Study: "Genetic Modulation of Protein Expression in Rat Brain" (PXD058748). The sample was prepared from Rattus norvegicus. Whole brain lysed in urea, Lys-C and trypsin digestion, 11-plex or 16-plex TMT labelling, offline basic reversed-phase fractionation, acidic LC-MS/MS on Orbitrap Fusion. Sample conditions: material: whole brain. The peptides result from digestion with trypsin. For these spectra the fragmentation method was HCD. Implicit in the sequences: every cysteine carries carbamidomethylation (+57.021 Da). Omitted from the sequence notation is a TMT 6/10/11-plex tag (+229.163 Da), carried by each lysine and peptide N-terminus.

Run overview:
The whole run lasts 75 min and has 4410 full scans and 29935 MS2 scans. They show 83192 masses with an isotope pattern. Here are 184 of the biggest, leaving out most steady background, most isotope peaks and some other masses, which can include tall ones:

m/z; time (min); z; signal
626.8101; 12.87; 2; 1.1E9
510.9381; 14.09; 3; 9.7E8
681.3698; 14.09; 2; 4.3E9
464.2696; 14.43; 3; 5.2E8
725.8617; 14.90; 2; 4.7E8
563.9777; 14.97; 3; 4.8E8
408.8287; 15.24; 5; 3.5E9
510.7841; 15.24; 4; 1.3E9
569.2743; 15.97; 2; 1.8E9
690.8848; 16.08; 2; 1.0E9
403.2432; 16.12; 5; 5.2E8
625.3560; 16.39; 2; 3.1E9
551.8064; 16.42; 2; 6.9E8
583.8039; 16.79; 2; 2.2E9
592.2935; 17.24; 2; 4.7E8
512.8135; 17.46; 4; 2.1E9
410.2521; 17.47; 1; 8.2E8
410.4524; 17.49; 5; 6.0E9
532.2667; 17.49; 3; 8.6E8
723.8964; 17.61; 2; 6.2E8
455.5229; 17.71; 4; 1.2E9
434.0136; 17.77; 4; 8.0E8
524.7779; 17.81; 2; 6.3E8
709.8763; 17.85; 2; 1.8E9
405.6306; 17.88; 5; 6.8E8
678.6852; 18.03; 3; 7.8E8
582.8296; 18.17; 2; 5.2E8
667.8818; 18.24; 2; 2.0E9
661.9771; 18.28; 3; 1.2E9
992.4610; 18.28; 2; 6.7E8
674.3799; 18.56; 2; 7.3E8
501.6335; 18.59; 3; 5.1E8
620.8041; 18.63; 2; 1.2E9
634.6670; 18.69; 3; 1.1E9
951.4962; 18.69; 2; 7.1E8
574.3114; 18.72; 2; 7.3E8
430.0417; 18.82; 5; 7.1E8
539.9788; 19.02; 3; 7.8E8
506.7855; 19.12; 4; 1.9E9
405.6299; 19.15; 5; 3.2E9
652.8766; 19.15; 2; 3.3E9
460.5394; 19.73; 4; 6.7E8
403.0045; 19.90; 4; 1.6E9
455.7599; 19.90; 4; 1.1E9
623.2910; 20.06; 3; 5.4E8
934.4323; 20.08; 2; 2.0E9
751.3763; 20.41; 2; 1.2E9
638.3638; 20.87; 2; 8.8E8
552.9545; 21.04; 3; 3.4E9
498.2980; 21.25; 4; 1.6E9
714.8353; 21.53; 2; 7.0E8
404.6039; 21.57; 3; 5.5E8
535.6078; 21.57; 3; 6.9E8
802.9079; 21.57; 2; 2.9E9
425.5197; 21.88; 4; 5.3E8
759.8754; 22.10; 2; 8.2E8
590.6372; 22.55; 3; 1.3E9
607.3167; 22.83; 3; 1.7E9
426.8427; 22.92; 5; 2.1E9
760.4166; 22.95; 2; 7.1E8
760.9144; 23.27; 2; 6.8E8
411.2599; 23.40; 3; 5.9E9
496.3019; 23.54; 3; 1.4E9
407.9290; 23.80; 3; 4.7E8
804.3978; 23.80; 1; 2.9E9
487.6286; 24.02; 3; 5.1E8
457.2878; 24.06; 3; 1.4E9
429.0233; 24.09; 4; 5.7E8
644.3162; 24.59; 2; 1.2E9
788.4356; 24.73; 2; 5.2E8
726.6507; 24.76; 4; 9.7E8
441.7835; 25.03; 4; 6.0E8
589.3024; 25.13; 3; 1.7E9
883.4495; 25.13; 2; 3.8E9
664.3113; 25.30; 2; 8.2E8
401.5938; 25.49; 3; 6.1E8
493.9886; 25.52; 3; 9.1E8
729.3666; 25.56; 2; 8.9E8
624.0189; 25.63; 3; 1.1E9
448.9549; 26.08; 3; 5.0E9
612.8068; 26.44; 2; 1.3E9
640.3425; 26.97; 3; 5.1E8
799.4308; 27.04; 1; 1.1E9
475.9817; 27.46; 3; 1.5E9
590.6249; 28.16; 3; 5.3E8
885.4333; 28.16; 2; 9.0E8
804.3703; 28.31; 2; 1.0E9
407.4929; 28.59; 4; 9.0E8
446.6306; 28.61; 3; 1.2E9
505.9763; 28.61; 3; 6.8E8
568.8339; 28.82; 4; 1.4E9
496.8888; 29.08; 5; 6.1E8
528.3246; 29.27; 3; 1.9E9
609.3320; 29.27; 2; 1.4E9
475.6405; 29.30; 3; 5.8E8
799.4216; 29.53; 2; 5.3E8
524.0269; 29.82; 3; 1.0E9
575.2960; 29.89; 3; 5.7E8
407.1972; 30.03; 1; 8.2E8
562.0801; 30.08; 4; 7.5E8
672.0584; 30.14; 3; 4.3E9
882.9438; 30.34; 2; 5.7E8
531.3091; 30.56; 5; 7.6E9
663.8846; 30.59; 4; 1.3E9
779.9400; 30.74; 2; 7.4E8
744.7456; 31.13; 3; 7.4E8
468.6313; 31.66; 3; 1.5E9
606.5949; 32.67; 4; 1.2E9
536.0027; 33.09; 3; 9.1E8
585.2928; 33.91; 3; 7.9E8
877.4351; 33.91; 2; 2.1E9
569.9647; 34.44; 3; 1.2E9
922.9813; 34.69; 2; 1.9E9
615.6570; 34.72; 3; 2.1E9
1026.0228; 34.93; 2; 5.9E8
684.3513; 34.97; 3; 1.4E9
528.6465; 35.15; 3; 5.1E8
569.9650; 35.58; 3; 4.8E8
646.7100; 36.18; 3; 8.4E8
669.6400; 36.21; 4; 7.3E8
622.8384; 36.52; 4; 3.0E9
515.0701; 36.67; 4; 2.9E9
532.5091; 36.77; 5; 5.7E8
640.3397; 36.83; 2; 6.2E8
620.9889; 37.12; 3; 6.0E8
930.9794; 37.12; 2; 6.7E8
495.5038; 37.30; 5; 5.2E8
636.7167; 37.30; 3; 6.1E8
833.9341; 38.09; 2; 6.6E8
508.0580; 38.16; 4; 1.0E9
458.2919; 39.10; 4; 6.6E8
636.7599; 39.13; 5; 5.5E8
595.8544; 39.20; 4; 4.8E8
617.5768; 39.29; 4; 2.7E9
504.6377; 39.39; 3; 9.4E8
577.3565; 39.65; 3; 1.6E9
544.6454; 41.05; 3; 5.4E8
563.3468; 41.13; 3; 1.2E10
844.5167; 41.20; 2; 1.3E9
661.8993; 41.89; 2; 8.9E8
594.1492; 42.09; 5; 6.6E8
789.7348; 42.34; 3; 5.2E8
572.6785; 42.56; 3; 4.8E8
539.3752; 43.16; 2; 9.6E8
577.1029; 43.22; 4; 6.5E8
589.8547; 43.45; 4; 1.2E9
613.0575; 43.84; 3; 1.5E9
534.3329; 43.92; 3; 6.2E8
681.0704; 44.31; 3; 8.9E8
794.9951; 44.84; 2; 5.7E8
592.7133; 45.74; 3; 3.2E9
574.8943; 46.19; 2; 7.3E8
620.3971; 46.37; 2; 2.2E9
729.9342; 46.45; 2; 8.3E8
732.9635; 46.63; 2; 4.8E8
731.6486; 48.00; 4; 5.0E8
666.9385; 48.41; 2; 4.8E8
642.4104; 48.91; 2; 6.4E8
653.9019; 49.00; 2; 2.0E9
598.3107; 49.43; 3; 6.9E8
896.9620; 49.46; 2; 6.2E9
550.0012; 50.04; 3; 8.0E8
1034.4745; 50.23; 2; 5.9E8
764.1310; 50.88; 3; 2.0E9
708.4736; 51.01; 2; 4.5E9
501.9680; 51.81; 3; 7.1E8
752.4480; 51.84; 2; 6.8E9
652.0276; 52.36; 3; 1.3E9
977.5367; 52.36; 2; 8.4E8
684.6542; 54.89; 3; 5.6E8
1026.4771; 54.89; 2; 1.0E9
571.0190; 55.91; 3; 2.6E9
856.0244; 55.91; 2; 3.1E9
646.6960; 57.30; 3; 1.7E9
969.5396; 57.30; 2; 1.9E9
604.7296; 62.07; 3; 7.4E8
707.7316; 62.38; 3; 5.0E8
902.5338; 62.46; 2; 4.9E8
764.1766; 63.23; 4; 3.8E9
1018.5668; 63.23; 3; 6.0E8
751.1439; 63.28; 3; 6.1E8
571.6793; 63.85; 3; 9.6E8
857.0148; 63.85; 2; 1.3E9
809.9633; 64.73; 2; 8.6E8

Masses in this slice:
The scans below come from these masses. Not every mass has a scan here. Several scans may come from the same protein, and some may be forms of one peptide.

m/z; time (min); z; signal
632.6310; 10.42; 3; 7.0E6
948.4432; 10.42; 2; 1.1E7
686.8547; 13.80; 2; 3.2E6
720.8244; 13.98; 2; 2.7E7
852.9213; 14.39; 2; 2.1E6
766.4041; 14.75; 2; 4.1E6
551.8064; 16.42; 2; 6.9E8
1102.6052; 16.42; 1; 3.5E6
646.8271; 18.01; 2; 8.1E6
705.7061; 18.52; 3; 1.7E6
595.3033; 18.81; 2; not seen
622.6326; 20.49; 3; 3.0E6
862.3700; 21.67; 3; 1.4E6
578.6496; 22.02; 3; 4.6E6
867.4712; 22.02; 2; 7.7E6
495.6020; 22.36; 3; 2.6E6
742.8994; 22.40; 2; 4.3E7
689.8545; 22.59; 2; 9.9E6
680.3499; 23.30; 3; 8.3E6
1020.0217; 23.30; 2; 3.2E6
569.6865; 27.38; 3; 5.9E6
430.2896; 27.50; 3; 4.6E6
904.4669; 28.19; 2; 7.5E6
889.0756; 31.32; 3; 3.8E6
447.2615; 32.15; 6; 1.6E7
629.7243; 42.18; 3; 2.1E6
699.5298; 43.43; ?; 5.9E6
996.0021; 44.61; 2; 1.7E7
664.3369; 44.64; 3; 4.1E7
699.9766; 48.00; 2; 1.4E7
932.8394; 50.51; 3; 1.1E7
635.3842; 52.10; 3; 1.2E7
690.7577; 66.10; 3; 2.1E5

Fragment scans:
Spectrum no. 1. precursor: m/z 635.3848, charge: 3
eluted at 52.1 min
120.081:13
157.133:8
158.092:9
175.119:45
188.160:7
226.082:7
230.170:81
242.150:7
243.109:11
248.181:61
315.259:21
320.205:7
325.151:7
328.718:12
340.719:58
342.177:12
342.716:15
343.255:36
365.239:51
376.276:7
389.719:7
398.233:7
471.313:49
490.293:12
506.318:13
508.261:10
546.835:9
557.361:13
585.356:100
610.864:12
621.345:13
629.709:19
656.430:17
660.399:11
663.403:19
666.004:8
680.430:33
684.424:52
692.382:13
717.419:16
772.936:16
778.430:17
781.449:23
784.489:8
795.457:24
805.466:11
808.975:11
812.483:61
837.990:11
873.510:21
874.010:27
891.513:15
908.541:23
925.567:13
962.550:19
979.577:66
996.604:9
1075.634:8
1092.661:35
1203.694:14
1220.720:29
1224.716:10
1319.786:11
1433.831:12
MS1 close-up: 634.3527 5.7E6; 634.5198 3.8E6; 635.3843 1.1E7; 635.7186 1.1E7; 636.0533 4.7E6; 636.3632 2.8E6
Identified fragments:
* 376.276 = y1 +K
* 1092.661 = y5
* 546.835 = y5++
* 1220.720 = y6 +Q
* 610.864 = y6++
* 1319.786 = y7 +V
* 660.399 = y7++
* 585.356 = b3 +NIQ
* 684.424 = b4 +V
* 812.483 = b5 +Q
* 1075.634 = y5-NH3
* 1203.694 = y6-NH3
* 795.457 = b5-NH3
* 557.361 = a3
* 656.430 = a4
* 784.489 = a5
* 629.709 = precursor-NH3+++
* 342.177 = int. VQN
* 230.170 = whole tag
Assignment: NIQVQNMKNK, very low, 35%; alternatively INQVQNMKNK, very low, 10%
These differ by one swap of neighbours.
Protein: ATP-binding cassette sub-family C member 2 (Abcc2, Q63120), if the peptide is right

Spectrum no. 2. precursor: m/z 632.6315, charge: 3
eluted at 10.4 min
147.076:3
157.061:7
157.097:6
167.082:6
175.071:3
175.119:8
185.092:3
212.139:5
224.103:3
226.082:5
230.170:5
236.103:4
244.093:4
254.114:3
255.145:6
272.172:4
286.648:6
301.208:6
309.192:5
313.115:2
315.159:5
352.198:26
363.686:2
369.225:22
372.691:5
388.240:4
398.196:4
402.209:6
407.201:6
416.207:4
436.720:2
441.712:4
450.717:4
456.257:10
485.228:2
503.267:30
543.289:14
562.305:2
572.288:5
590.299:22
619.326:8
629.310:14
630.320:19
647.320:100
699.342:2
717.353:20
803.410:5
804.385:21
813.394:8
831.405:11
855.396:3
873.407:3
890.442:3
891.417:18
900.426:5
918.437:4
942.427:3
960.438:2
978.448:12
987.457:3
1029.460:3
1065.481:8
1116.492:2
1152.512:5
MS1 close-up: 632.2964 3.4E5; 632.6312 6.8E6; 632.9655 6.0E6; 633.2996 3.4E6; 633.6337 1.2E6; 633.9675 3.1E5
Identified fragments:
* 175.119 = y1 +R
* 272.172 = y2 +P
* 369.225 = y3 +P
* 456.257 = y4 +S
* 543.289 = y5 +S
* 630.320 = y6 +S
* 717.353 = y7 +S
* 804.385 = y8 +S
* 891.417 = y9 +S
* 978.448 = y10 +S
* 1065.481 = y11 +S
* 1152.512 = y12 +S
* 301.208 = b1 +A
* 388.240 = b2 +S
* 503.267 = b3 +D
* 590.299 = b4 +S
* 647.320 = b5 +G
* 831.405 = b7 +PS
* 918.437 = b8 +S
* 255.145 = y2-NH3
* 352.198 = y3-NH3
* 699.342 = y7-H2O
* 873.407 = y9-H2O
* 960.438 = y10-H2O
* 572.288 = b4-H2O
* 629.310 = b5-H2O
* 813.394 = b7-H2O
* 900.426 = b8-H2O
* 987.457 = b9-H2O
* 562.305 = a4
* 619.326 = a5
* 803.410 = a7
* 890.442 = a8
* 147.076 = int. SS-CO
* 157.061 = int. SS-H2O
* 157.097 = int. PS-CO
* 167.082 = int. PS-H2O
* 175.071 = int. SS
* 185.092 = int. PS
* 230.170 = whole tag
Assignment: ASDSGPSSSSSSSSSPPR, high, 99%
Protein: Drebrin (Dbn1, Q07266)

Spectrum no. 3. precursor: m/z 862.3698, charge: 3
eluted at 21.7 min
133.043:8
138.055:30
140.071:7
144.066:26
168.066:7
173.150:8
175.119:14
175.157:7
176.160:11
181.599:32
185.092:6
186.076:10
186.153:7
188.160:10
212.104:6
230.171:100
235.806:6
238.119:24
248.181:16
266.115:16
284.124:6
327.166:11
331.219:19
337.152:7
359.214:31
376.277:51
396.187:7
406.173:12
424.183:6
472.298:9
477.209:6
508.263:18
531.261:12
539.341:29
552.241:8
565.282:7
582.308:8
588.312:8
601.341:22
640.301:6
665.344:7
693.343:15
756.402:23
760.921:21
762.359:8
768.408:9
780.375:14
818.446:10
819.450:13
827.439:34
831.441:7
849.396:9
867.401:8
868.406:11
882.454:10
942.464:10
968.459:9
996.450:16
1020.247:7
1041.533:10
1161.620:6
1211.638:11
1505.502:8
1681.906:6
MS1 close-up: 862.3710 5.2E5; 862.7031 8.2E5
Identified fragments:
* 376.277 = y1 +K
* 539.341 = y2 +Y
* 768.408 = y5 +GGD
* 882.454 = y7 +GG
* 508.263 = b2 +YD
* 565.282 = b3 +G
* 693.343 = b4 +Q
* 780.375 = b5 +S
* 867.401 = b6 +S
* 996.450 = b7 +E
* 762.359 = b5-H2O
* 849.396 = b6-H2O
* 665.344 = a4
* 968.459 = a7
* 133.043 = immonium C(cam)
* 230.171 = whole tag
Assignment: YDGQSSEACSCDGGGGGGDYK, high, 99%
Protein: Extracellular sulfatase (Sulf2, A0A8I6A3G4)

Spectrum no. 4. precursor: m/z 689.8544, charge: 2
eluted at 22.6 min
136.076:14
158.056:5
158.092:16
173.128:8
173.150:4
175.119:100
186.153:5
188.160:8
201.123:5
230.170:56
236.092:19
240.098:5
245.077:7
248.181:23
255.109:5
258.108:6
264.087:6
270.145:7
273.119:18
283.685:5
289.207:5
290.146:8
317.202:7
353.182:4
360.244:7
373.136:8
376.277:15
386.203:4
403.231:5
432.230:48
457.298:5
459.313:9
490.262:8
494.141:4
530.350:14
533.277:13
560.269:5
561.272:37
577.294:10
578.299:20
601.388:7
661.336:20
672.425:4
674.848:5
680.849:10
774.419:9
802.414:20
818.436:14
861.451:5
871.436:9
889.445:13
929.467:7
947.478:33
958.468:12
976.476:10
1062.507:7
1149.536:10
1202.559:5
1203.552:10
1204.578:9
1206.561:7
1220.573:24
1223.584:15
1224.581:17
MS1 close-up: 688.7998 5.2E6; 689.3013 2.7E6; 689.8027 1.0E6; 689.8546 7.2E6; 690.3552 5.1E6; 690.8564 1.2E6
Identified fragments:
* 175.119 = y1 +R
* 290.146 = y2 +D
* 403.231 = y3 +L
* 490.262 = y4 +S
* 577.294 = y5 +S
* 818.436 = y7 +QL
* 947.478 = y8 +E
* 1062.507 = y9 +D
* 317.202 = b1 +S
* 432.230 = b2 +D
* 561.272 = b3 +E
* 802.414 = b5 +QL
* 889.445 = b6 +S
* 976.476 = b7 +S
* 158.092 = y1-NH3
* 273.119 = y2-NH3
* 386.203 = y3-NH3
* 560.269 = y5-NH3
* 929.467 = y8-H2O
* 871.436 = b6-H2O
* 958.468 = b7-H2O
* 289.207 = a1
* 533.277 = a3
* 774.419 = a5
* 861.451 = a6
* 680.849 = precursor-H2O++
* 173.128 = int. LS-CO
* 201.123 = int. LS
* 240.098 = int. EQ-H2O
* 245.077 = int. DE
* 258.108 = int. EQ
* 373.136 = int. DEQ
* 230.170 = whole tag
Assignment: SDEQLSSLDR, high, 99%
Protein: CRK SH3-binding GNRP (Rapgef1, F1M8L9)

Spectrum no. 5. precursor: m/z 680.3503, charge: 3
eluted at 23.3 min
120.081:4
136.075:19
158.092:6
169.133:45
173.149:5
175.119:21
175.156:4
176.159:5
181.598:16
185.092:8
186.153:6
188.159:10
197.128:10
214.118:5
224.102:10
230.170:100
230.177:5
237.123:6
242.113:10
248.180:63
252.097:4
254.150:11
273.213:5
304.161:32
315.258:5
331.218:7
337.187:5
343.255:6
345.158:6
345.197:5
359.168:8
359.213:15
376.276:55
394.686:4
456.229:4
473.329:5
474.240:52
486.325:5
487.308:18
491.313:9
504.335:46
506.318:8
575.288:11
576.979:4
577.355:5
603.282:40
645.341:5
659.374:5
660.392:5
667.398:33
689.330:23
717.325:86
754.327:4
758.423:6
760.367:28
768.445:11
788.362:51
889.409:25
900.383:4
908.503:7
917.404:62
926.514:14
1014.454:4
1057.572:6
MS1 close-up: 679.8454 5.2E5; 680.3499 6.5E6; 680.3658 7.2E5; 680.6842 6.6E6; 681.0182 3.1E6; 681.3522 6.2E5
Identified fragments:
* 376.276 = y1 +K
* 504.335 = y2 +Q
* 667.398 = y3 +Y
* 768.445 = y4 +T
* 926.514 = y6 +GT
* 359.213 = b1 +E
* 474.240 = b2 +D
* 603.282 = b3 +E
* 717.325 = b4 +N
* 788.362 = b5 +A
* 917.404 = b6 +E
* 1014.454 = b7 +P
* 486.325 = y2-H2O
* 487.308 = y2-NH3
* 908.503 = y6-H2O
* 456.229 = b2-H2O
* 900.383 = b6-NH3
* 331.218 = a1
* 575.288 = a3
* 689.330 = a4
* 760.367 = a5
* 889.409 = a6
* 169.133 = int. PV-CO
* 197.128 = int. PV
* 254.150 = int. PVG
* 136.075 = immonium Y
* 230.170 = whole tag
Assignment: EDENAEPVGTTYQK, high, 99%
Protein: Drebrin (Dbn1, Q07266)

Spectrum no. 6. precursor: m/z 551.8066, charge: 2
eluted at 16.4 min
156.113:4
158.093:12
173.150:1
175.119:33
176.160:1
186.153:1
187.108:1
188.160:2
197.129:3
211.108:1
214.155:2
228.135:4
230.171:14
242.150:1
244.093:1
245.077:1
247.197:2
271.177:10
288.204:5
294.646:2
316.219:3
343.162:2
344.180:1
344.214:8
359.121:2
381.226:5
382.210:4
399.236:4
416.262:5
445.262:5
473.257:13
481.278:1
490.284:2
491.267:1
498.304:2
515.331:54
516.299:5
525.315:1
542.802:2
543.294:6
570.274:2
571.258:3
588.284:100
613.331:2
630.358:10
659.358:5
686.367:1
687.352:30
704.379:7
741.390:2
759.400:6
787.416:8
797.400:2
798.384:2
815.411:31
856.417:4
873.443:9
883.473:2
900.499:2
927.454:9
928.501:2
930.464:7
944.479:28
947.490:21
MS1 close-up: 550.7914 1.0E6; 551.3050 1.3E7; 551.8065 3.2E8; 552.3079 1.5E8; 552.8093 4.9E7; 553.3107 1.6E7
Identified fragments:
* 175.119 = y1 +R
* 288.204 = y2 +L
* 416.262 = y3 +Q
* 515.331 = y4 +V
* 630.358 = y5 +D
* 759.400 = y6 +E
* 344.214 = b1 +N
* 473.257 = b2 +E
* 588.284 = b3 +D
* 687.352 = b4 +V
* 815.411 = b5 +Q
* 928.501 = b6 +L
* 158.093 = y1-NH3
* 271.177 = y2-NH3
* 399.236 = y3-NH3
* 498.304 = y4-NH3
* 613.331 = y5-NH3
* 741.390 = y6-H2O
* 570.274 = b3-H2O
* 571.258 = b3-NH3
* 797.400 = b5-H2O
* 798.384 = b5-NH3
* 316.219 = a1
* 445.262 = a2
* 659.358 = a4
* 787.416 = a5
* 900.499 = a6
* 542.802 = precursor-H2O++
* 543.294 = precursor-NH3++
* 214.155 = int. QL-CO
* 228.135 = int. VQ
* 242.150 = int. QL
* 245.077 = int. ED
* 343.162 = int. DVQ
* 230.171 = whole tag
Assignment: NEDVQLR, high, 99%
Protein: Protein phosphatase 2 scaffold subunit A alpha (Ppp2r1a, A0ABK0M661)

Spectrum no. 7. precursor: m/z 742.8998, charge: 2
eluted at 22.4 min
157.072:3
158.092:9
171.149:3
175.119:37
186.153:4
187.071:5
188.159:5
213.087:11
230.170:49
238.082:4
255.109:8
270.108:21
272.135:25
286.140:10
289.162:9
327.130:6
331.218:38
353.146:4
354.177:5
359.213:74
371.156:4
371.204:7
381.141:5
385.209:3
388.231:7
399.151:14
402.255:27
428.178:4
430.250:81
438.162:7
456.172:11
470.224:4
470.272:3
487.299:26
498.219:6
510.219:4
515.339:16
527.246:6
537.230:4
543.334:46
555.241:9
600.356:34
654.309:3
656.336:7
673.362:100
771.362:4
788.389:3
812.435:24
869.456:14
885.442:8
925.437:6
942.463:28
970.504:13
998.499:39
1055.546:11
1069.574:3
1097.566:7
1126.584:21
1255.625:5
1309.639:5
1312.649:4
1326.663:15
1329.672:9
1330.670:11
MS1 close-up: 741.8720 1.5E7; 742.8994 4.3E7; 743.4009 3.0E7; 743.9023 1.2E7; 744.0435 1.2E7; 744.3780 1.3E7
Identified fragments:
* 175.119 = y1 +R
* 289.162 = y2 +N
* 388.231 = y3 +V
* 487.299 = y4 +V
* 673.362 = y6 +GE
* 788.389 = y7 +D
* 885.442 = y8 +P
* 942.463 = y9 +G
* 1055.546 = y10 +I
* 1126.584 = y11 +A
* 359.213 = b1 +E
* 430.250 = b2 +A
* 543.334 = b3 +I
* 600.356 = b4 +G
* 812.435 = b6 +PD
* 869.456 = b7 +G
* 998.499 = b8 +E
* 1097.566 = b9 +V
* 158.092 = y1-NH3
* 272.135 = y2-NH3
* 371.204 = y3-NH3
* 470.272 = y4-NH3
* 656.336 = y6-NH3
* 771.362 = y7-NH3
* 925.437 = y9-NH3
* 331.218 = a1
* 402.255 = a2
* 515.339 = a3
* 970.504 = a8
* 1069.574 = a9
* 187.071 = int. GE
* 213.087 = int. PD
* 270.108 = int. GPD
* 286.140 = int. GEV
* 327.130 = int. GPDG
* 385.209 = int. GEVV
* 399.151 = int. PDGE
* 498.219 = int. PDGEV
* 230.170 = whole tag
Assignment: EAIGPDGEVVNR, high, 99%
Protein: Caskin-1 (Caskin1, Q8VHK2)

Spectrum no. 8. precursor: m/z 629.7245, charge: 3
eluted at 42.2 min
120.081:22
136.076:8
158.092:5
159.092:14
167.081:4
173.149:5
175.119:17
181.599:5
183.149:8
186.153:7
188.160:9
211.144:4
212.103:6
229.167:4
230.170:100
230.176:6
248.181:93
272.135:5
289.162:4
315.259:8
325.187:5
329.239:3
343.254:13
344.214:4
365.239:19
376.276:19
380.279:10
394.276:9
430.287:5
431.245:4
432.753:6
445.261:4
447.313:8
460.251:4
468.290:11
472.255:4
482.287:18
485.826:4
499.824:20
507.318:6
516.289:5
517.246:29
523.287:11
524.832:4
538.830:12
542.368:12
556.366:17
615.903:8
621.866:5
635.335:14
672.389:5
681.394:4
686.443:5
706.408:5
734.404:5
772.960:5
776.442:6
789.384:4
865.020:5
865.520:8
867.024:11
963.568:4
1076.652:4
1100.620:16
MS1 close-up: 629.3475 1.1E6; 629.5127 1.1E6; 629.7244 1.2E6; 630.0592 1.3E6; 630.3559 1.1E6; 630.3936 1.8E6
Identified fragments:
* 175.119 = y1 +R
* 289.162 = y2 +N
* 516.289 = y4 +LN
* 776.442 = y6 +FI
* 1100.620 = y9 +PNI
* 772.960 = y11++ +SK
* 343.254 = b1 +L
* 430.287 = b2 +S
* 394.276 = b3++ +K
* 499.824 = b5++ +PN
* 556.366 = b6++ +I
* 686.443 = b8++ +FI
* 158.092 = y1-NH3
* 272.135 = y2-NH3
* 315.259 = a1
* 325.187 = int. PNI
* 472.255 = int. PNIF
* 120.081 = immonium F
* 230.170 = whole tag
Assignment: LSKPNIFILNNR, high, 99%
Protein: Mitofusin-1 (Mfn1, Q8R4Z9)

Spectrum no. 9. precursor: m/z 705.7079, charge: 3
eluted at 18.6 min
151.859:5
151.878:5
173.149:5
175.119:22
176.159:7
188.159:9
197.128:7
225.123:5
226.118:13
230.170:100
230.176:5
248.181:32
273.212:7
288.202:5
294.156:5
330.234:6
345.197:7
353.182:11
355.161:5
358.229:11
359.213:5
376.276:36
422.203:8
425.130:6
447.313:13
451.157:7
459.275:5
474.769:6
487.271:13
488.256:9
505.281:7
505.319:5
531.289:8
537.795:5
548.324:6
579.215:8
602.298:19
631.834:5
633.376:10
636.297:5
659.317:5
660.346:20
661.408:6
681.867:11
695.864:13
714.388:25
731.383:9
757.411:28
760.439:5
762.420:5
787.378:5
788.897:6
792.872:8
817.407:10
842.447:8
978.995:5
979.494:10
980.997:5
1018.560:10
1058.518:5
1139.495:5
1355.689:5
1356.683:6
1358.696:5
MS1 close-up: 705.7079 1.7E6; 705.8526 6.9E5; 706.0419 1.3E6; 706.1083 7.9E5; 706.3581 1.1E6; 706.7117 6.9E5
Identified fragments:
* 376.276 = y1 +K
* 505.319 = y2 +E
* 1018.560 = y7
* 757.411 = y12++
* 505.281 = y12+++
* 358.229 = b1 +Q
* 487.271 = b2 +E
* 602.298 = b3 +D
* 659.317 = b4 +G
* 787.378 = b5 +Q
* 330.234 = a1
* 459.275 = a2
* 230.170 = whole tag
Assignment: QEDGQGPRPSSIEEK, high, 99%
Protein: Caskin-1 (Caskin1, Q8VHK2)

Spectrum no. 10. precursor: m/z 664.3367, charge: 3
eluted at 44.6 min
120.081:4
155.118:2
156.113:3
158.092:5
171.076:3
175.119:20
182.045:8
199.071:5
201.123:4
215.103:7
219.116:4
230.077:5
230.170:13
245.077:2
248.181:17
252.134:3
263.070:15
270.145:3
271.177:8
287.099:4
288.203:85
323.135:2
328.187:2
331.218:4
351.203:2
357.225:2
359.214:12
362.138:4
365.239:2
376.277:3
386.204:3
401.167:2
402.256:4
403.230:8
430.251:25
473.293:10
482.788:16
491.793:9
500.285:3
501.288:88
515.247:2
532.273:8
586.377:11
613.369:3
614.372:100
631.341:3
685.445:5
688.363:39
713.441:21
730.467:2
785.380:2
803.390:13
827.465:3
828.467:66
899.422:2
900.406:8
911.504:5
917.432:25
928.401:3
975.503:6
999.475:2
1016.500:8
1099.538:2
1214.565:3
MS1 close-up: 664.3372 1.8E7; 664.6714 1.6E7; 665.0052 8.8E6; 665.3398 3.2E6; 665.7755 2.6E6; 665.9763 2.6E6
Identified fragments:
* 175.119 = y1 +R
* 288.203 = y2 +L
* 403.230 = y3 +D
* 532.273 = y4 +E
* 631.341 = y5 +V
* 688.363 = y6 +G
* 803.390 = y7 +D
* 917.432 = y8 +N
* 1016.500 = y9 +V
* 359.214 = b1 +E
* 430.251 = b2 +A
* 501.288 = b3 +A
* 614.372 = b4 +L
* 713.441 = b5 +V
* 828.467 = b6 +D
* 975.503 = b7 +M[Oxidation]
* 158.092 = y1-NH3
* 271.177 = y2-NH3
* 386.204 = y3-NH3
* 515.247 = y4-NH3
* 785.380 = y7-H2O
* 899.422 = y8-H2O
* 900.406 = y8-NH3
* 999.475 = y9-NH3
* 1099.538 = y10-CH4SO
* 1214.565 = y11-CH4SO
* 911.504 = b7-CH4SO
* 331.218 = a1
* 402.256 = a2
* 473.293 = a3
* 586.377 = a4
* 685.445 = a5
* 215.103 = int. VD
* 230.077 = int. ND
* 245.077 = int. ED
* 263.070 = int. DM[Oxidation]
* 287.099 = int. NDG
* 328.187 = int. LVD
* 362.138 = int. VDM[Oxidation]
* 401.167 = int. DGVE
* 230.170 = whole tag
Assignment: EAALVDM[Oxidation]VNDGVEDLR, high, 99%
Protein: Glutathione S-transferase P (Gstp1, P04906)

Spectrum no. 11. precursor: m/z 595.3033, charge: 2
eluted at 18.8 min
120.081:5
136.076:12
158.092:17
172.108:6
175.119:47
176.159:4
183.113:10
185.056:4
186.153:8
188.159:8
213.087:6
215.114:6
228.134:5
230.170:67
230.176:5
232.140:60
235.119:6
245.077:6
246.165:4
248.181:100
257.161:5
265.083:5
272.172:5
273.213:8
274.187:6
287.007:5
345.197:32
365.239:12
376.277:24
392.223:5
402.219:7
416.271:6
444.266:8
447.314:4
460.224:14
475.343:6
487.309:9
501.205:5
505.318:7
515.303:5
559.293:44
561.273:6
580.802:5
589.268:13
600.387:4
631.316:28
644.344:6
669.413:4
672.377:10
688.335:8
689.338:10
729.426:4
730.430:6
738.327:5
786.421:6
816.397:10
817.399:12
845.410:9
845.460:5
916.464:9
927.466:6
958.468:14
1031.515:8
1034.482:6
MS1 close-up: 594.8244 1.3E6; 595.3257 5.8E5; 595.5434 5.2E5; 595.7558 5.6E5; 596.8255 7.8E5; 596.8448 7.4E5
Identified fragments:
* 175.119 = y1 +R
* 232.140 = y2 +G
* 631.316 = y6
* 845.410 = y8 +VD
* 345.197 = b1 +D
* 444.266 = b2 +V
* 559.293 = b3 +D
* 672.377 = b4 +L
* 786.421 = b5 +N
* 958.468 = b7 +GD
* 158.092 = y1-NH3
* 215.114 = y2-NH3
* 501.205 = y5-NH3
* 416.271 = a2
* 230.170 = whole tag
Assignment: DVDLNGDGR, high, 99%
Protein: Calcium-binding protein 1 (Cabp1, O88751)
Likely also present: DDEVQVVR, charge 2, m/z 594.82; its peaks: y2 274.187, b2 460.224, b3 589.268, y5 600.387, b4 688.335, y6 729.426, b5 816.397

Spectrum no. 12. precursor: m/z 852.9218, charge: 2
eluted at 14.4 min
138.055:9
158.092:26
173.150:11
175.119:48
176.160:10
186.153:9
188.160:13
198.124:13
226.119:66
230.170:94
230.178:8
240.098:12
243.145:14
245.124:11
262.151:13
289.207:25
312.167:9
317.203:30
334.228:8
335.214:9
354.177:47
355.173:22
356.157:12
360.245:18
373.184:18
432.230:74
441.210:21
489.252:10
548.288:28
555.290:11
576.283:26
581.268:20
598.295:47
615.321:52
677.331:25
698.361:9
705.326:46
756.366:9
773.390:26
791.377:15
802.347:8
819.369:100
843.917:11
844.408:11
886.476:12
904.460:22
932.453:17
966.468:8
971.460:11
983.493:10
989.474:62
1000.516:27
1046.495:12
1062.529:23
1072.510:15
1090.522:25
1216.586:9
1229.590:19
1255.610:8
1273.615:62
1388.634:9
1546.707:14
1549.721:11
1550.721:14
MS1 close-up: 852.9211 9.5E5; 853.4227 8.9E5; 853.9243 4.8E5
Identified fragments:
* 175.119 = y1 +R
* 262.151 = y2 +S
* 615.321 = y5 +PQQ
* 773.390 = y7 +GT
* 886.476 = y8 +L
* 1000.516 = y9 +N
* 1216.586 = y11 +SE
* 1273.615 = y12 +G
* 1388.634 = y13 +D
* 317.203 = b1 +S
* 432.230 = b2 +D
* 489.252 = b3 +G
* 576.283 = b4 +S
* 705.326 = b5 +E
* 819.369 = b6 +N
* 932.453 = b7 +L
* 989.474 = b8 +G
* 1090.522 = b9 +T
* 158.092 = y1-NH3
* 245.124 = y2-NH3
* 373.184 = y3-NH3
* 598.295 = y5-NH3
* 698.361 = y6-H2O
* 756.366 = y7-NH3
* 983.493 = y9-NH3
* 1255.610 = y12-H2O
* 802.347 = b6-NH3
* 971.460 = b8-H2O
* 1072.510 = b9-H2O
* 289.207 = a1
* 548.288 = a4
* 677.331 = a5
* 791.377 = a6
* 904.460 = a7
* 1062.529 = a9
* 843.917 = precursor-H2O++
* 844.408 = precursor-NH3++
* 198.124 = int. PQ-CO
* 226.119 = int. PQ
* 354.177 = int. PQQ
* 441.210 = int. PQQS
* 230.170 = whole tag
Assignment: SDGSENLGTPQQSR, high, 99%
Protein: Pericentriolar material 1 (Pcm1, A0A8I5ZUW5)

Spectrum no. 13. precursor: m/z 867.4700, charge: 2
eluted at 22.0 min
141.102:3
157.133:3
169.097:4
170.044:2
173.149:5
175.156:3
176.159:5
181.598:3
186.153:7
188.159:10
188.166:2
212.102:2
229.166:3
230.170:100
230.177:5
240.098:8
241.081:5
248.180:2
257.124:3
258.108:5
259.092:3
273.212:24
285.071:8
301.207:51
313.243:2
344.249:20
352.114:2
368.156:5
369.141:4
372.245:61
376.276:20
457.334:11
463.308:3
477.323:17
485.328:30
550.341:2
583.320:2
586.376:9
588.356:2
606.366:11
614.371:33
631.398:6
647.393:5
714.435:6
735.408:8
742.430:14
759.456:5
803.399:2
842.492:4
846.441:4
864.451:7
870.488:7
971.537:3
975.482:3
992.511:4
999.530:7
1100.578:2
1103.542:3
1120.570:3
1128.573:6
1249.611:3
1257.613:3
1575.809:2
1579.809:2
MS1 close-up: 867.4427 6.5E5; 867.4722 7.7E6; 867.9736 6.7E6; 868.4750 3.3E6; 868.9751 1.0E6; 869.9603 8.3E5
Identified fragments:
* 376.276 = y1 +K
* 477.323 = y2 +T
* 606.366 = y3 +E
* 735.408 = y4 +E
* 864.451 = y5 +E
* 992.511 = y6 +Q
* 1120.570 = y7 +Q
* 1249.611 = y8 +E
* 301.207 = b1 +A
* 372.245 = b2 +A
* 485.328 = b3 +L
* 614.371 = b4 +E
* 742.430 = b5 +Q
* 870.488 = b6 +Q
* 999.530 = b7 +E
* 1128.573 = b8 +E
* 1257.613 = b9 +E
* 588.356 = y3-H2O
* 846.441 = y5-H2O
* 975.482 = y6-NH3
* 1103.542 = y7-NH3
* 273.212 = a1
* 344.249 = a2
* 457.334 = a3
* 586.376 = a4
* 714.435 = a5
* 842.492 = a6
* 971.537 = a7
* 1100.578 = a8
* 240.098 = int. EQ-H2O
* 241.081 = int. EE-H2O
* 257.124 = int. QQ
* 258.108 = int. EQ
* 259.092 = int. EE
* 230.170 = whole tag
Assignment: AALEQQEEETK, high, 99%
Protein: KN motif and ankyrin repeat domains 4 (Kank4, D4A6X3)

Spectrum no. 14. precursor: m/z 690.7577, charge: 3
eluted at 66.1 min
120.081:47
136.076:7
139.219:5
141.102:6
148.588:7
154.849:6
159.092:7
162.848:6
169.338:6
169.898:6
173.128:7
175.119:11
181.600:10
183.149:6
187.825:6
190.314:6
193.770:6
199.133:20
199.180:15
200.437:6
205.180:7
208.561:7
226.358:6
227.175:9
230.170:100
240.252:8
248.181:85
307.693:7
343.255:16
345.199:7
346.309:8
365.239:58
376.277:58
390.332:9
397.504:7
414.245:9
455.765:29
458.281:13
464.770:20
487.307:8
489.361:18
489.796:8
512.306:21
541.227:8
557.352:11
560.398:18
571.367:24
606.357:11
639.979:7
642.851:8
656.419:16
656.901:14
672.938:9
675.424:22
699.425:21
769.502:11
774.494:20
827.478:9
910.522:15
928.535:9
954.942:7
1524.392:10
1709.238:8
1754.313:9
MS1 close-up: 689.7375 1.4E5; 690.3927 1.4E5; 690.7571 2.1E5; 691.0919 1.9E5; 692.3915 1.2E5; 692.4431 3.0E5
Identified fragments:
* 376.277 = y1 +K
* 489.361 = y2 +I
* 560.398 = y3 +A
* 675.424 = y4 +D
* 774.494 = y5 +V
* 458.281 = b2 +EV
* 571.367 = b3 +I
* 699.425 = b4 +Q
* 827.478 = b5 +Q
* 928.535 = b6 +T
* 910.522 = b6-H2O
* 230.170 = whole tag
Assignment: EVIQQTLAAIVDAIK, high, 99%
Protein: Ankyrin repeat domain-containing protein 11 (Ankrd11, A0A8I6AA00)

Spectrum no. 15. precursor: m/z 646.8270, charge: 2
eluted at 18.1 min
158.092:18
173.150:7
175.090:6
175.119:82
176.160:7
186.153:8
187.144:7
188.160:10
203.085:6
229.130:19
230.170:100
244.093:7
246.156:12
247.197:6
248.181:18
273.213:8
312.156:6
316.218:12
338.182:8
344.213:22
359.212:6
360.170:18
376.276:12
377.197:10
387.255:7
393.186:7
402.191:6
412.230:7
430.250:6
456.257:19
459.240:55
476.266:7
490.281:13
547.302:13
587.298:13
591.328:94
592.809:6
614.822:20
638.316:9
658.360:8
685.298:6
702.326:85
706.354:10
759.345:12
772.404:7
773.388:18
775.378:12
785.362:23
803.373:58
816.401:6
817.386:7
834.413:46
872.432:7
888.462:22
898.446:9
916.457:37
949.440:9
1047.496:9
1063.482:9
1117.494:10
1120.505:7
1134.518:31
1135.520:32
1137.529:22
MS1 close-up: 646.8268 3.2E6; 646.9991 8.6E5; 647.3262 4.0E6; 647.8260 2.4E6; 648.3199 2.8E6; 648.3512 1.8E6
Identified fragments:
* 175.119 = y1 +R
* 246.156 = y2 +A
* 377.197 = y3 +M
* 490.281 = y4 +L
* 591.328 = y5 +T
* 706.354 = y6 +D
* 834.413 = y7 +Q
* 949.440 = y8 +D
* 344.213 = b1 +N
* 459.240 = b2 +D
* 587.298 = b3 +Q
* 702.326 = b4 +D
* 803.373 = b5 +T
* 916.457 = b6 +L
* 1047.496 = b7 +M
* 158.092 = y1-NH3
* 229.130 = y2-NH3
* 360.170 = y3-NH3
* 816.401 = y7-H2O
* 817.386 = y7-NH3
* 685.298 = b4-NH3
* 785.362 = b5-H2O
* 898.446 = b6-H2O
* 316.218 = a1
* 775.378 = a5
* 888.462 = a6
* 638.316 = precursor-NH3++
* 175.090 = int. MA-CO
* 203.085 = int. MA
* 244.093 = int. DQ
* 230.170 = whole tag
Assignment: NDQDTLMAR, high, 99%
Protein: Inositol polyphosphate-4-phosphatase type I A (Inpp4a, Q62784)

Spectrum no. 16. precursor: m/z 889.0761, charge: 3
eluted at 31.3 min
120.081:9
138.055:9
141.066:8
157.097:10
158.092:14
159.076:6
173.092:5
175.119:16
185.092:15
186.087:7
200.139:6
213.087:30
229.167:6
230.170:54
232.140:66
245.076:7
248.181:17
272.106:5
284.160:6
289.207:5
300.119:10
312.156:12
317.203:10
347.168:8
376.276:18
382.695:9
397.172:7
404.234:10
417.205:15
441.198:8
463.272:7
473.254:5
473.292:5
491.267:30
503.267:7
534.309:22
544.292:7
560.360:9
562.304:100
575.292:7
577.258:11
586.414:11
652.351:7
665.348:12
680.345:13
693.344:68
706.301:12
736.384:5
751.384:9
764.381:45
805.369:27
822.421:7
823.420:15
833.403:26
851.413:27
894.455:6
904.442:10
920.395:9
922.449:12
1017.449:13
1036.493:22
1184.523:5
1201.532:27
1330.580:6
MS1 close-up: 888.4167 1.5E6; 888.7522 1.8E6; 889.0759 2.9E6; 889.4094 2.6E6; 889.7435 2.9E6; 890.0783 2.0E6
Identified fragments:
* 175.119 = y1 +R
* 232.140 = y2 +G
* 347.168 = y3 +D
* 577.258 = y5 +TE
* 706.301 = y6 +E
* 805.369 = y7 +V
* 920.395 = y8 +D
* 1017.449 = y9 +P
* 1201.532 = y11 +PS
* 1330.580 = y12 +E
* 317.203 = b1 +S
* 404.234 = b2 +S
* 491.267 = b3 +S
* 562.304 = b4 +A
* 693.344 = b5 +M
* 764.381 = b6 +A
* 851.413 = b7 +S
* 922.449 = b8 +A
* 1036.493 = b9 +N
* 158.092 = y1-NH3
* 473.254 = b3-H2O
* 544.292 = b4-H2O
* 833.403 = b7-H2O
* 904.442 = b8-H2O
* 289.207 = a1
* 463.272 = a3
* 534.309 = a4
* 665.348 = a5
* 736.384 = a6
* 823.420 = a7
* 894.455 = a8
* 141.066 = int. SA-H2O
* 157.097 = int. PS-CO
* 159.076 = int. SA
* 185.092 = int. PS
* 186.087 = int. AN
* 213.087 = int. PD
* 245.076 = int. DE
* 300.119 = int. SPD
* 312.156 = int. PDV
* 397.172 = int. PSPD
* 441.198 = int. PDVE
* 230.170 = whole tag
Assignment: SSSAMASANLADEPSPDVETEDGR, high, 99%
Protein: Caskin-1 (Caskin1, Q8VHK2)

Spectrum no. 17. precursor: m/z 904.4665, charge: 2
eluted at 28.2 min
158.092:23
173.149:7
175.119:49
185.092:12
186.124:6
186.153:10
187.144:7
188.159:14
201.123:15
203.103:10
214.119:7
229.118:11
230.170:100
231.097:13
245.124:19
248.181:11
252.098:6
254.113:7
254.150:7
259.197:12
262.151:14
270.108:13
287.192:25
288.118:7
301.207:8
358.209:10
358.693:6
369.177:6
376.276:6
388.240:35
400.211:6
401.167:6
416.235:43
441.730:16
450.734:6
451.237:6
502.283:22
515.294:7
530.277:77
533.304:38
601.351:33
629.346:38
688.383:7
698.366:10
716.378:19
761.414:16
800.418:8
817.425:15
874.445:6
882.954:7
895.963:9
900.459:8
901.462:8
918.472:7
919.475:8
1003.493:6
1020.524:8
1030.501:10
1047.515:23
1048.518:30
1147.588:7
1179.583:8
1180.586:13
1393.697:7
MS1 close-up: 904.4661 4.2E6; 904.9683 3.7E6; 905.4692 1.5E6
Identified fragments:
* 175.119 = y1 +R
* 262.151 = y2 +S
* 533.304 = y5 +GTL
* 761.414 = y7 +VE
* 1179.583 = y11
* 287.192 = b1 +G
* 416.235 = b2 +E
* 530.277 = b3 +N
* 629.346 = b4 +V
* 716.378 = b5 +S
* 817.425 = b6 +T
* 918.472 = b7 +T
* 1047.515 = b8 +E
* 158.092 = y1-NH3
* 245.124 = y2-NH3
* 358.209 = y3-NH3
* 515.294 = y5-H2O
* 698.366 = b5-H2O
* 900.459 = b7-H2O
* 259.197 = a1
* 388.240 = a2
* 502.283 = a3
* 601.351 = a4
* 688.383 = a5
* 185.092 = int. TT-H2O
* 186.124 = int. NV-CO
* 201.123 = int. LS
* 203.103 = int. TT
* 214.119 = int. NV
* 229.118 = int. EV
* 231.097 = int. TE
* 270.108 = int. EGT-H2O
* 288.118 = int. EGT
* 230.170 = whole tag
* 901.462 = b7-H2O M+1
* 1048.518 = b8 M+1
Assignment: GENVSTTEVEGTLSR, high, 99%
Protein: Arachidonate--CoA ligase (Slc27a4, A6JTS4)

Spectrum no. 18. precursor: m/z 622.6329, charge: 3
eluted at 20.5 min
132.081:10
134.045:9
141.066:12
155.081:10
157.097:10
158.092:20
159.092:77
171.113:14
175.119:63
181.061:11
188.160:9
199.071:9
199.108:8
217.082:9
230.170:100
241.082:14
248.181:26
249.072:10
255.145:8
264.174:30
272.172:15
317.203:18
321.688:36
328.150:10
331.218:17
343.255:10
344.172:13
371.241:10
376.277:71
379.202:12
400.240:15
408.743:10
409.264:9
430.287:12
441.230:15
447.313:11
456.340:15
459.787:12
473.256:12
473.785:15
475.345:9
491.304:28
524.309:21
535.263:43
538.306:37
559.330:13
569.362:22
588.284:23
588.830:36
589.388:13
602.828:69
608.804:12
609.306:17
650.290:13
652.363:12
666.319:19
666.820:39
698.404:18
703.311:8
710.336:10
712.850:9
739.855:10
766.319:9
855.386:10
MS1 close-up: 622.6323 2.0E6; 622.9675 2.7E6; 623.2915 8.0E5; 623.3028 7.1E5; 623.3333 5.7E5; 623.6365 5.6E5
Identified fragments:
* 175.119 = y1 +R
* 535.263 = y4 +SSW
* 650.290 = y5 +D
* 317.203 = b1 +S
* 430.287 = b2 +L
* 608.804 = b8++
* 666.319 = b9++ +D
* 158.092 = y1-NH3
* 344.172 = y2-NH3
* 569.362 = b3-NH3
* 698.404 = b4-NH3
* 159.092 = immonium W
* 230.170 = whole tag
* 609.306 = b8++ M+1
Assignment: SLREEQEDDSSWR, fairly high, 90%
Protein: GRB10 interacting GYF protein 1 (Gigyf1, A0ABK0LD97)

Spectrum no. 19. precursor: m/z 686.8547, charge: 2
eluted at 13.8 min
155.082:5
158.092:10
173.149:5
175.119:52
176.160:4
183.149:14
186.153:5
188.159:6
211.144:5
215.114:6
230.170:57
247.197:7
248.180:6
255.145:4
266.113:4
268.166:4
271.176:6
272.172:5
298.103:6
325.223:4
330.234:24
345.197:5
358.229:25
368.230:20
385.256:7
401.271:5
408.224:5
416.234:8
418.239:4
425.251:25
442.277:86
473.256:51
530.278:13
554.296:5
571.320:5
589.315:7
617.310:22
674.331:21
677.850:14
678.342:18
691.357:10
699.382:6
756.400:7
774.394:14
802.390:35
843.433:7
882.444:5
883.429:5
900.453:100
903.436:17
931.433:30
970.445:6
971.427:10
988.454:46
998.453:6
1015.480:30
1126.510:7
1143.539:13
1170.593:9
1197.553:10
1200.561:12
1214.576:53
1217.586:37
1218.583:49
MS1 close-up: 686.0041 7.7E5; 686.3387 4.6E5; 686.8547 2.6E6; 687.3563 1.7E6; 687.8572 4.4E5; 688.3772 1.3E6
Identified fragments:
* 175.119 = y1 +R
* 385.256 = y3 +PL
* 442.277 = y4 +G
* 571.320 = y5 +E
* 699.382 = y6 +Q
* 756.400 = y7 +G
* 843.433 = y8 +S
* 900.453 = y9 +G
* 1015.480 = y10 +D
* 358.229 = b1 +Q
* 473.256 = b2 +D
* 530.278 = b3 +G
* 617.310 = b4 +S
* 674.331 = b5 +G
* 802.390 = b6 +Q
* 931.433 = b7 +E
* 988.454 = b8 +G
* 158.092 = y1-NH3
* 271.176 = y2-NH3
* 368.230 = y3-NH3
* 425.251 = y4-NH3
* 554.296 = y5-NH3
* 882.444 = y9-H2O
* 883.429 = y9-NH3
* 998.453 = y10-NH3
* 970.445 = b8-H2O
* 971.427 = b8-NH3
* 330.234 = a1
* 589.315 = a4
* 774.394 = a6
* 903.436 = a7
* 677.850 = precursor-H2O++
* 678.342 = precursor-NH3++
* 155.082 = int. GP
* 183.149 = int. PL-CO
* 211.144 = int. PL
* 268.166 = int. GPL
* 230.170 = whole tag
Assignment: QDGSGQEGPLR, high, 99%
Protein: Serine/threonine-protein kinase LMTK2 (Lmtk2, D3ZBH5)

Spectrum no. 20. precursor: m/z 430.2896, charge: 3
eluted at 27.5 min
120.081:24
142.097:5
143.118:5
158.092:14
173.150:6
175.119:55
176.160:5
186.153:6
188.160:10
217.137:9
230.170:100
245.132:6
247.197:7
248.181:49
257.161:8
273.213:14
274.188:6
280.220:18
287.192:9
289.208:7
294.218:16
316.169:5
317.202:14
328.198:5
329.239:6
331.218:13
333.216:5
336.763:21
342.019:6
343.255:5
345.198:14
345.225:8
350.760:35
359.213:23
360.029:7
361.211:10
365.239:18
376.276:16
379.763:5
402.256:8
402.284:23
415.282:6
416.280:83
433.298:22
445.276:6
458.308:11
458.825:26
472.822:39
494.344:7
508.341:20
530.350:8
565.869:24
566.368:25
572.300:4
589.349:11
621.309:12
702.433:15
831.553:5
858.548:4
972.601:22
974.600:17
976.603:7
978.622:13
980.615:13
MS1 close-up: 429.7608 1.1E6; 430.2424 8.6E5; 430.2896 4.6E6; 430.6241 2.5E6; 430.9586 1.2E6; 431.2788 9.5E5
Identified fragments:
* 175.119 = y1 +R
* 274.188 = y2 +V
* 345.225 = y3 +A
* 458.308 = y4 +L
* 589.349 = y5 +M
* 702.433 = y6 +L
* 294.218 = b1++ +K
* 350.760 = b2++ +L
* 831.553 = b3 +M
* 416.280 = b3++
* 472.822 = b4++ +L
* 508.341 = b5++ +A
* 158.092 = y1-NH3
* 257.161 = y2-NH3
* 328.198 = y3-NH3
* 316.169 = int. MLA
* 230.170 = whole tag
Assignment: KLMLAVR, fairly high, 90%; alternatively KIMLAVR, very low, 5%
The I/L forms fit the peaks equally well.
Protein: Caskin-1 (Caskin1, Q8VHK2)

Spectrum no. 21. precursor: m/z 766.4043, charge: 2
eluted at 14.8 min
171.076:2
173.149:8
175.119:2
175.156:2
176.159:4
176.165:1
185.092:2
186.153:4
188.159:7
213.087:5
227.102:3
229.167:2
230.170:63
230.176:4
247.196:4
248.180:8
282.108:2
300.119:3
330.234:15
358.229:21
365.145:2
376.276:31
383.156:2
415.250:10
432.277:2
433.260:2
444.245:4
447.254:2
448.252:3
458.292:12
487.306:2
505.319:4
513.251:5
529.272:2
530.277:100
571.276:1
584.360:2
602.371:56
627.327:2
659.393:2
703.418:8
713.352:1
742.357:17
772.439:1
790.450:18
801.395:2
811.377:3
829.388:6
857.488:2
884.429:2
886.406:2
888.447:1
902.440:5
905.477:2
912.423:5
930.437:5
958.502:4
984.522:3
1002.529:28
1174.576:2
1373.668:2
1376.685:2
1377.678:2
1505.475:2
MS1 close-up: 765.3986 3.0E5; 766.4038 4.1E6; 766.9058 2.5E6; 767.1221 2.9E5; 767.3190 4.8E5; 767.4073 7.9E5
Identified fragments:
* 376.276 = y1 +K
* 505.319 = y2 +E
* 602.371 = y3 +P
* 703.418 = y4 +T
* 790.450 = y5 +S
* 905.477 = y6 +D
* 1002.529 = y7 +P
* 1174.576 = y9 +GD
* 358.229 = b1 +Q
* 415.250 = b2 +G
* 530.277 = b3 +D
* 627.327 = b4 +P
* 742.357 = b5 +D
* 829.388 = b6 +S
* 930.437 = b7 +T
* 487.306 = y2-H2O
* 584.360 = y3-H2O
* 772.439 = y5-H2O
* 888.447 = y6-NH3
* 984.522 = y7-H2O
* 513.251 = b3-NH3
* 811.377 = b6-H2O
* 912.423 = b7-H2O
* 330.234 = a1
* 801.395 = a6
* 902.440 = a7
* 185.092 = int. DP-CO
* 213.087 = int. DP
* 227.102 = int. PE
* 282.108 = int. PDS-H2O
* 300.119 = int. PDS
* 230.170 = whole tag
Assignment: QGDPDSTPEK, high, 99%
Protein: DnaJ homolog subfamily C member 12 (Dnajc12, Q925T0)

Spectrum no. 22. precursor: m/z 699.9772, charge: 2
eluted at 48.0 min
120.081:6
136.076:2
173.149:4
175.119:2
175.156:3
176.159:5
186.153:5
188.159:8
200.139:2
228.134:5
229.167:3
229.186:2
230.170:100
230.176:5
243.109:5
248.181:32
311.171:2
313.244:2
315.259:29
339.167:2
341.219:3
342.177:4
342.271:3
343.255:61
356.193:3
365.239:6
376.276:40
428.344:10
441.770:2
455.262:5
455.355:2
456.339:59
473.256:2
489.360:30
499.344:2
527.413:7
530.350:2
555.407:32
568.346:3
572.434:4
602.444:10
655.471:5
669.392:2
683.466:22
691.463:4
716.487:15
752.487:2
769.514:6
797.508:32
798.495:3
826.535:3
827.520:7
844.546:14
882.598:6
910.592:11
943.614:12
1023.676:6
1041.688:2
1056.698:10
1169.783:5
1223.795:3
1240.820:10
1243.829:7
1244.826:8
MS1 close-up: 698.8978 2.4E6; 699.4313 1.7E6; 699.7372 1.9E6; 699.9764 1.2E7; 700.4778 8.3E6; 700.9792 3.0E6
Identified fragments:
* 376.276 = y1 +K
* 489.360 = y2 +L
* 602.444 = y3 +I
* 716.487 = y4 +N
* 844.546 = y5 +Q
* 943.614 = y6 +V
* 1056.698 = y7 +L
* 343.255 = b1 +L
* 456.339 = b2 +L
* 555.407 = b3 +V
* 683.466 = b4 +Q
* 797.508 = b5 +N
* 910.592 = b6 +I
* 1023.676 = b7 +L
* 827.520 = y5-NH3
* 315.259 = a1
* 428.344 = a2
* 527.413 = a3
* 655.471 = a4
* 769.514 = a5
* 882.598 = a6
* 691.463 = precursor-NH3++
* 200.139 = int. VQ-CO
* 228.134 = int. VQ
* 243.109 = int. QN
* 341.219 = int. LVQ
* 342.177 = int. VQN
* 356.193 = int. QNI
* 455.262 = int. LVQN
* 230.170 = whole tag
Assignment: LLVQNILK, high, 99%
Protein: Ephexin-1 (Ngef, Q5BKC9)

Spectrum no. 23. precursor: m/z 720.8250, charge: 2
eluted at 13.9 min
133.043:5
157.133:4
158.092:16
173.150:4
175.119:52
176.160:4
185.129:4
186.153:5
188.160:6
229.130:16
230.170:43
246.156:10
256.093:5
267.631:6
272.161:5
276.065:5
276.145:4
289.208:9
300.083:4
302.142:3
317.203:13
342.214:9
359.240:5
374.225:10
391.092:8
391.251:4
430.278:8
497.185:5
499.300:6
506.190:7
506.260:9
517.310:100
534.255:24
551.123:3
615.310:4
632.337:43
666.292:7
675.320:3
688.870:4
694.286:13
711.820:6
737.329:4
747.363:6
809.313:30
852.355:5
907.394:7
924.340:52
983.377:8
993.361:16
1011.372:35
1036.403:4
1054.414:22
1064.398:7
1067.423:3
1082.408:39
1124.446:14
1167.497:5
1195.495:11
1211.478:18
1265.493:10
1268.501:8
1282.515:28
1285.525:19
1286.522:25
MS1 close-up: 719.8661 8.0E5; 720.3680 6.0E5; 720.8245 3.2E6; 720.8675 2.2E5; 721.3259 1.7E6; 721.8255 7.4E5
Identified fragments:
* 175.119 = y1 +R
* 246.156 = y2 +A
* 359.240 = y3 +L
* 430.278 = y4 +A
* 517.310 = y5 +S
* 632.337 = y6 +D
* 747.363 = y7 +D
* 907.394 = y8 +C
* 1067.423 = y9 +C
* 1124.446 = y10 +G
* 317.203 = b1 +S
* 374.225 = b2 +G
* 534.255 = b3 +C
* 694.286 = b4 +C
* 809.313 = b5 +D
* 924.340 = b6 +D
* 1011.372 = b7 +S
* 1082.408 = b8 +A
* 1195.495 = b9 +L
* 158.092 = y1-NH3
* 229.130 = y2-NH3
* 342.214 = y3-NH3
* 499.300 = y5-H2O
* 615.310 = y6-NH3
* 993.361 = b7-H2O
* 1064.398 = b8-H2O
* 289.208 = a1
* 506.260 = a3
* 666.292 = a4
* 983.377 = a7
* 1054.414 = a8
* 1167.497 = a9
* 711.820 = precursor-H2O++
* 157.133 = int. AL-CO
* 185.129 = int. AL
* 272.161 = int. SAL
* 276.065 = int. CD
* 391.092 = int. CDD
* 551.123 = int. CCDD
* 133.043 = immonium C(cam)
* 230.170 = whole tag
Assignment: SGCCDDSALAR, high, 99%
Protein: Calmodulin regulated spectrin-associated protein family, member 3 (Camsap3, A0A8I6AHT4)

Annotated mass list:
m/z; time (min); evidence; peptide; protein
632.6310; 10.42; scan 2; ASDSGPSSSSSSSSSPPR; Dbn1
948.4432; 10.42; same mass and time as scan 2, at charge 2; ASDSGPSSSSSSSSSPPR; Dbn1
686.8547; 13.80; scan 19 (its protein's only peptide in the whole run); QDGSGQEGPLR; Lmtk2 (rests on one peptide)
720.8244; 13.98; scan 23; SGCCDDSALAR; Camsap3
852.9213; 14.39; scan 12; SDGSENLGTPQQSR; Pcm1
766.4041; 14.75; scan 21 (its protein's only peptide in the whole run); QGDPDSTPEK; Dnajc12 (rests on one peptide)
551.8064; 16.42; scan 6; NEDVQLR; Ppp2r1a
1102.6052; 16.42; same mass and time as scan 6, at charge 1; NEDVQLR; Ppp2r1a
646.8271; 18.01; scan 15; NDQDTLMAR; Inpp4a
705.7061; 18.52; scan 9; QEDGQGPRPSSIEEK; Caskin1
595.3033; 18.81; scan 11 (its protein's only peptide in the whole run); DVDLNGDGR; Cabp1 (rests on one peptide)
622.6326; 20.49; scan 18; SLREEQEDDSSWR; Gigyf1
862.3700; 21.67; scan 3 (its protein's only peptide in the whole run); YDGQSSEACSCDGGGGGGDYK; Sulf2 (rests on one peptide)
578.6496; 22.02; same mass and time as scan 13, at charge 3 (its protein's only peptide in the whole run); AALEQQEEETK; Kank4 (rests on one peptide)
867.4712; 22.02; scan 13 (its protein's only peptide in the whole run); AALEQQEEETK; Kank4 (rests on one peptide)
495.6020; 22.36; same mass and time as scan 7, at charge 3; EAIGPDGEVVNR; Caskin1
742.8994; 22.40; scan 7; EAIGPDGEVVNR; Caskin1
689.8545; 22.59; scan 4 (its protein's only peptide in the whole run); SDEQLSSLDR; Rapgef1 (rests on one peptide)
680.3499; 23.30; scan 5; EDENAEPVGTTYQK; Dbn1
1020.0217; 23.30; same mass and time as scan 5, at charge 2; EDENAEPVGTTYQK; Dbn1
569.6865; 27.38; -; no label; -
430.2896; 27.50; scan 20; KLMLAVR; Caskin1
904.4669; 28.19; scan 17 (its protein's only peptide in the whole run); GENVSTTEVEGTLSR; Slc27a4 (rests on one peptide)
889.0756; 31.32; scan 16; SSSAMASANLADEPSPDVETEDGR; Caskin1
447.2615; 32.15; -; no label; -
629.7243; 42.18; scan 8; LSKPNIFILNNR; Mfn1
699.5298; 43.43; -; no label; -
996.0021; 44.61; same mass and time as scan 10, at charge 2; EAALVDM[Oxidation]VNDGVEDLR; Gstp1
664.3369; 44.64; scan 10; EAALVDM[Oxidation]VNDGVEDLR; Gstp1
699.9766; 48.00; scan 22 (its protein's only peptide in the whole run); LLVQNILK; Ngef (rests on one peptide)
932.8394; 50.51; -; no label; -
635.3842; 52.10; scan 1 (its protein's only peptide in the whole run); NIQVQNMKNK (only a guess); Abcc2, if the peptide is right (rests on one peptide)
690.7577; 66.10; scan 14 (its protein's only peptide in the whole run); EVIQQTLAAIVDAIK; Ankrd11 (rests on one peptide)

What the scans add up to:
- Scans 2 and 5: 2 peptides of Drebrin (Dbn1, Q07266). These scans cover residues 152-165 and 328-345 of its 707 residues.
- Scans 7, 9, 16 and 20: 4 peptides of Caskin-1 (Caskin1, Q8VHK2). These scans cover residues 596-602, 954-977, 1052-1063 and 1391-1405 of its 1430 residues.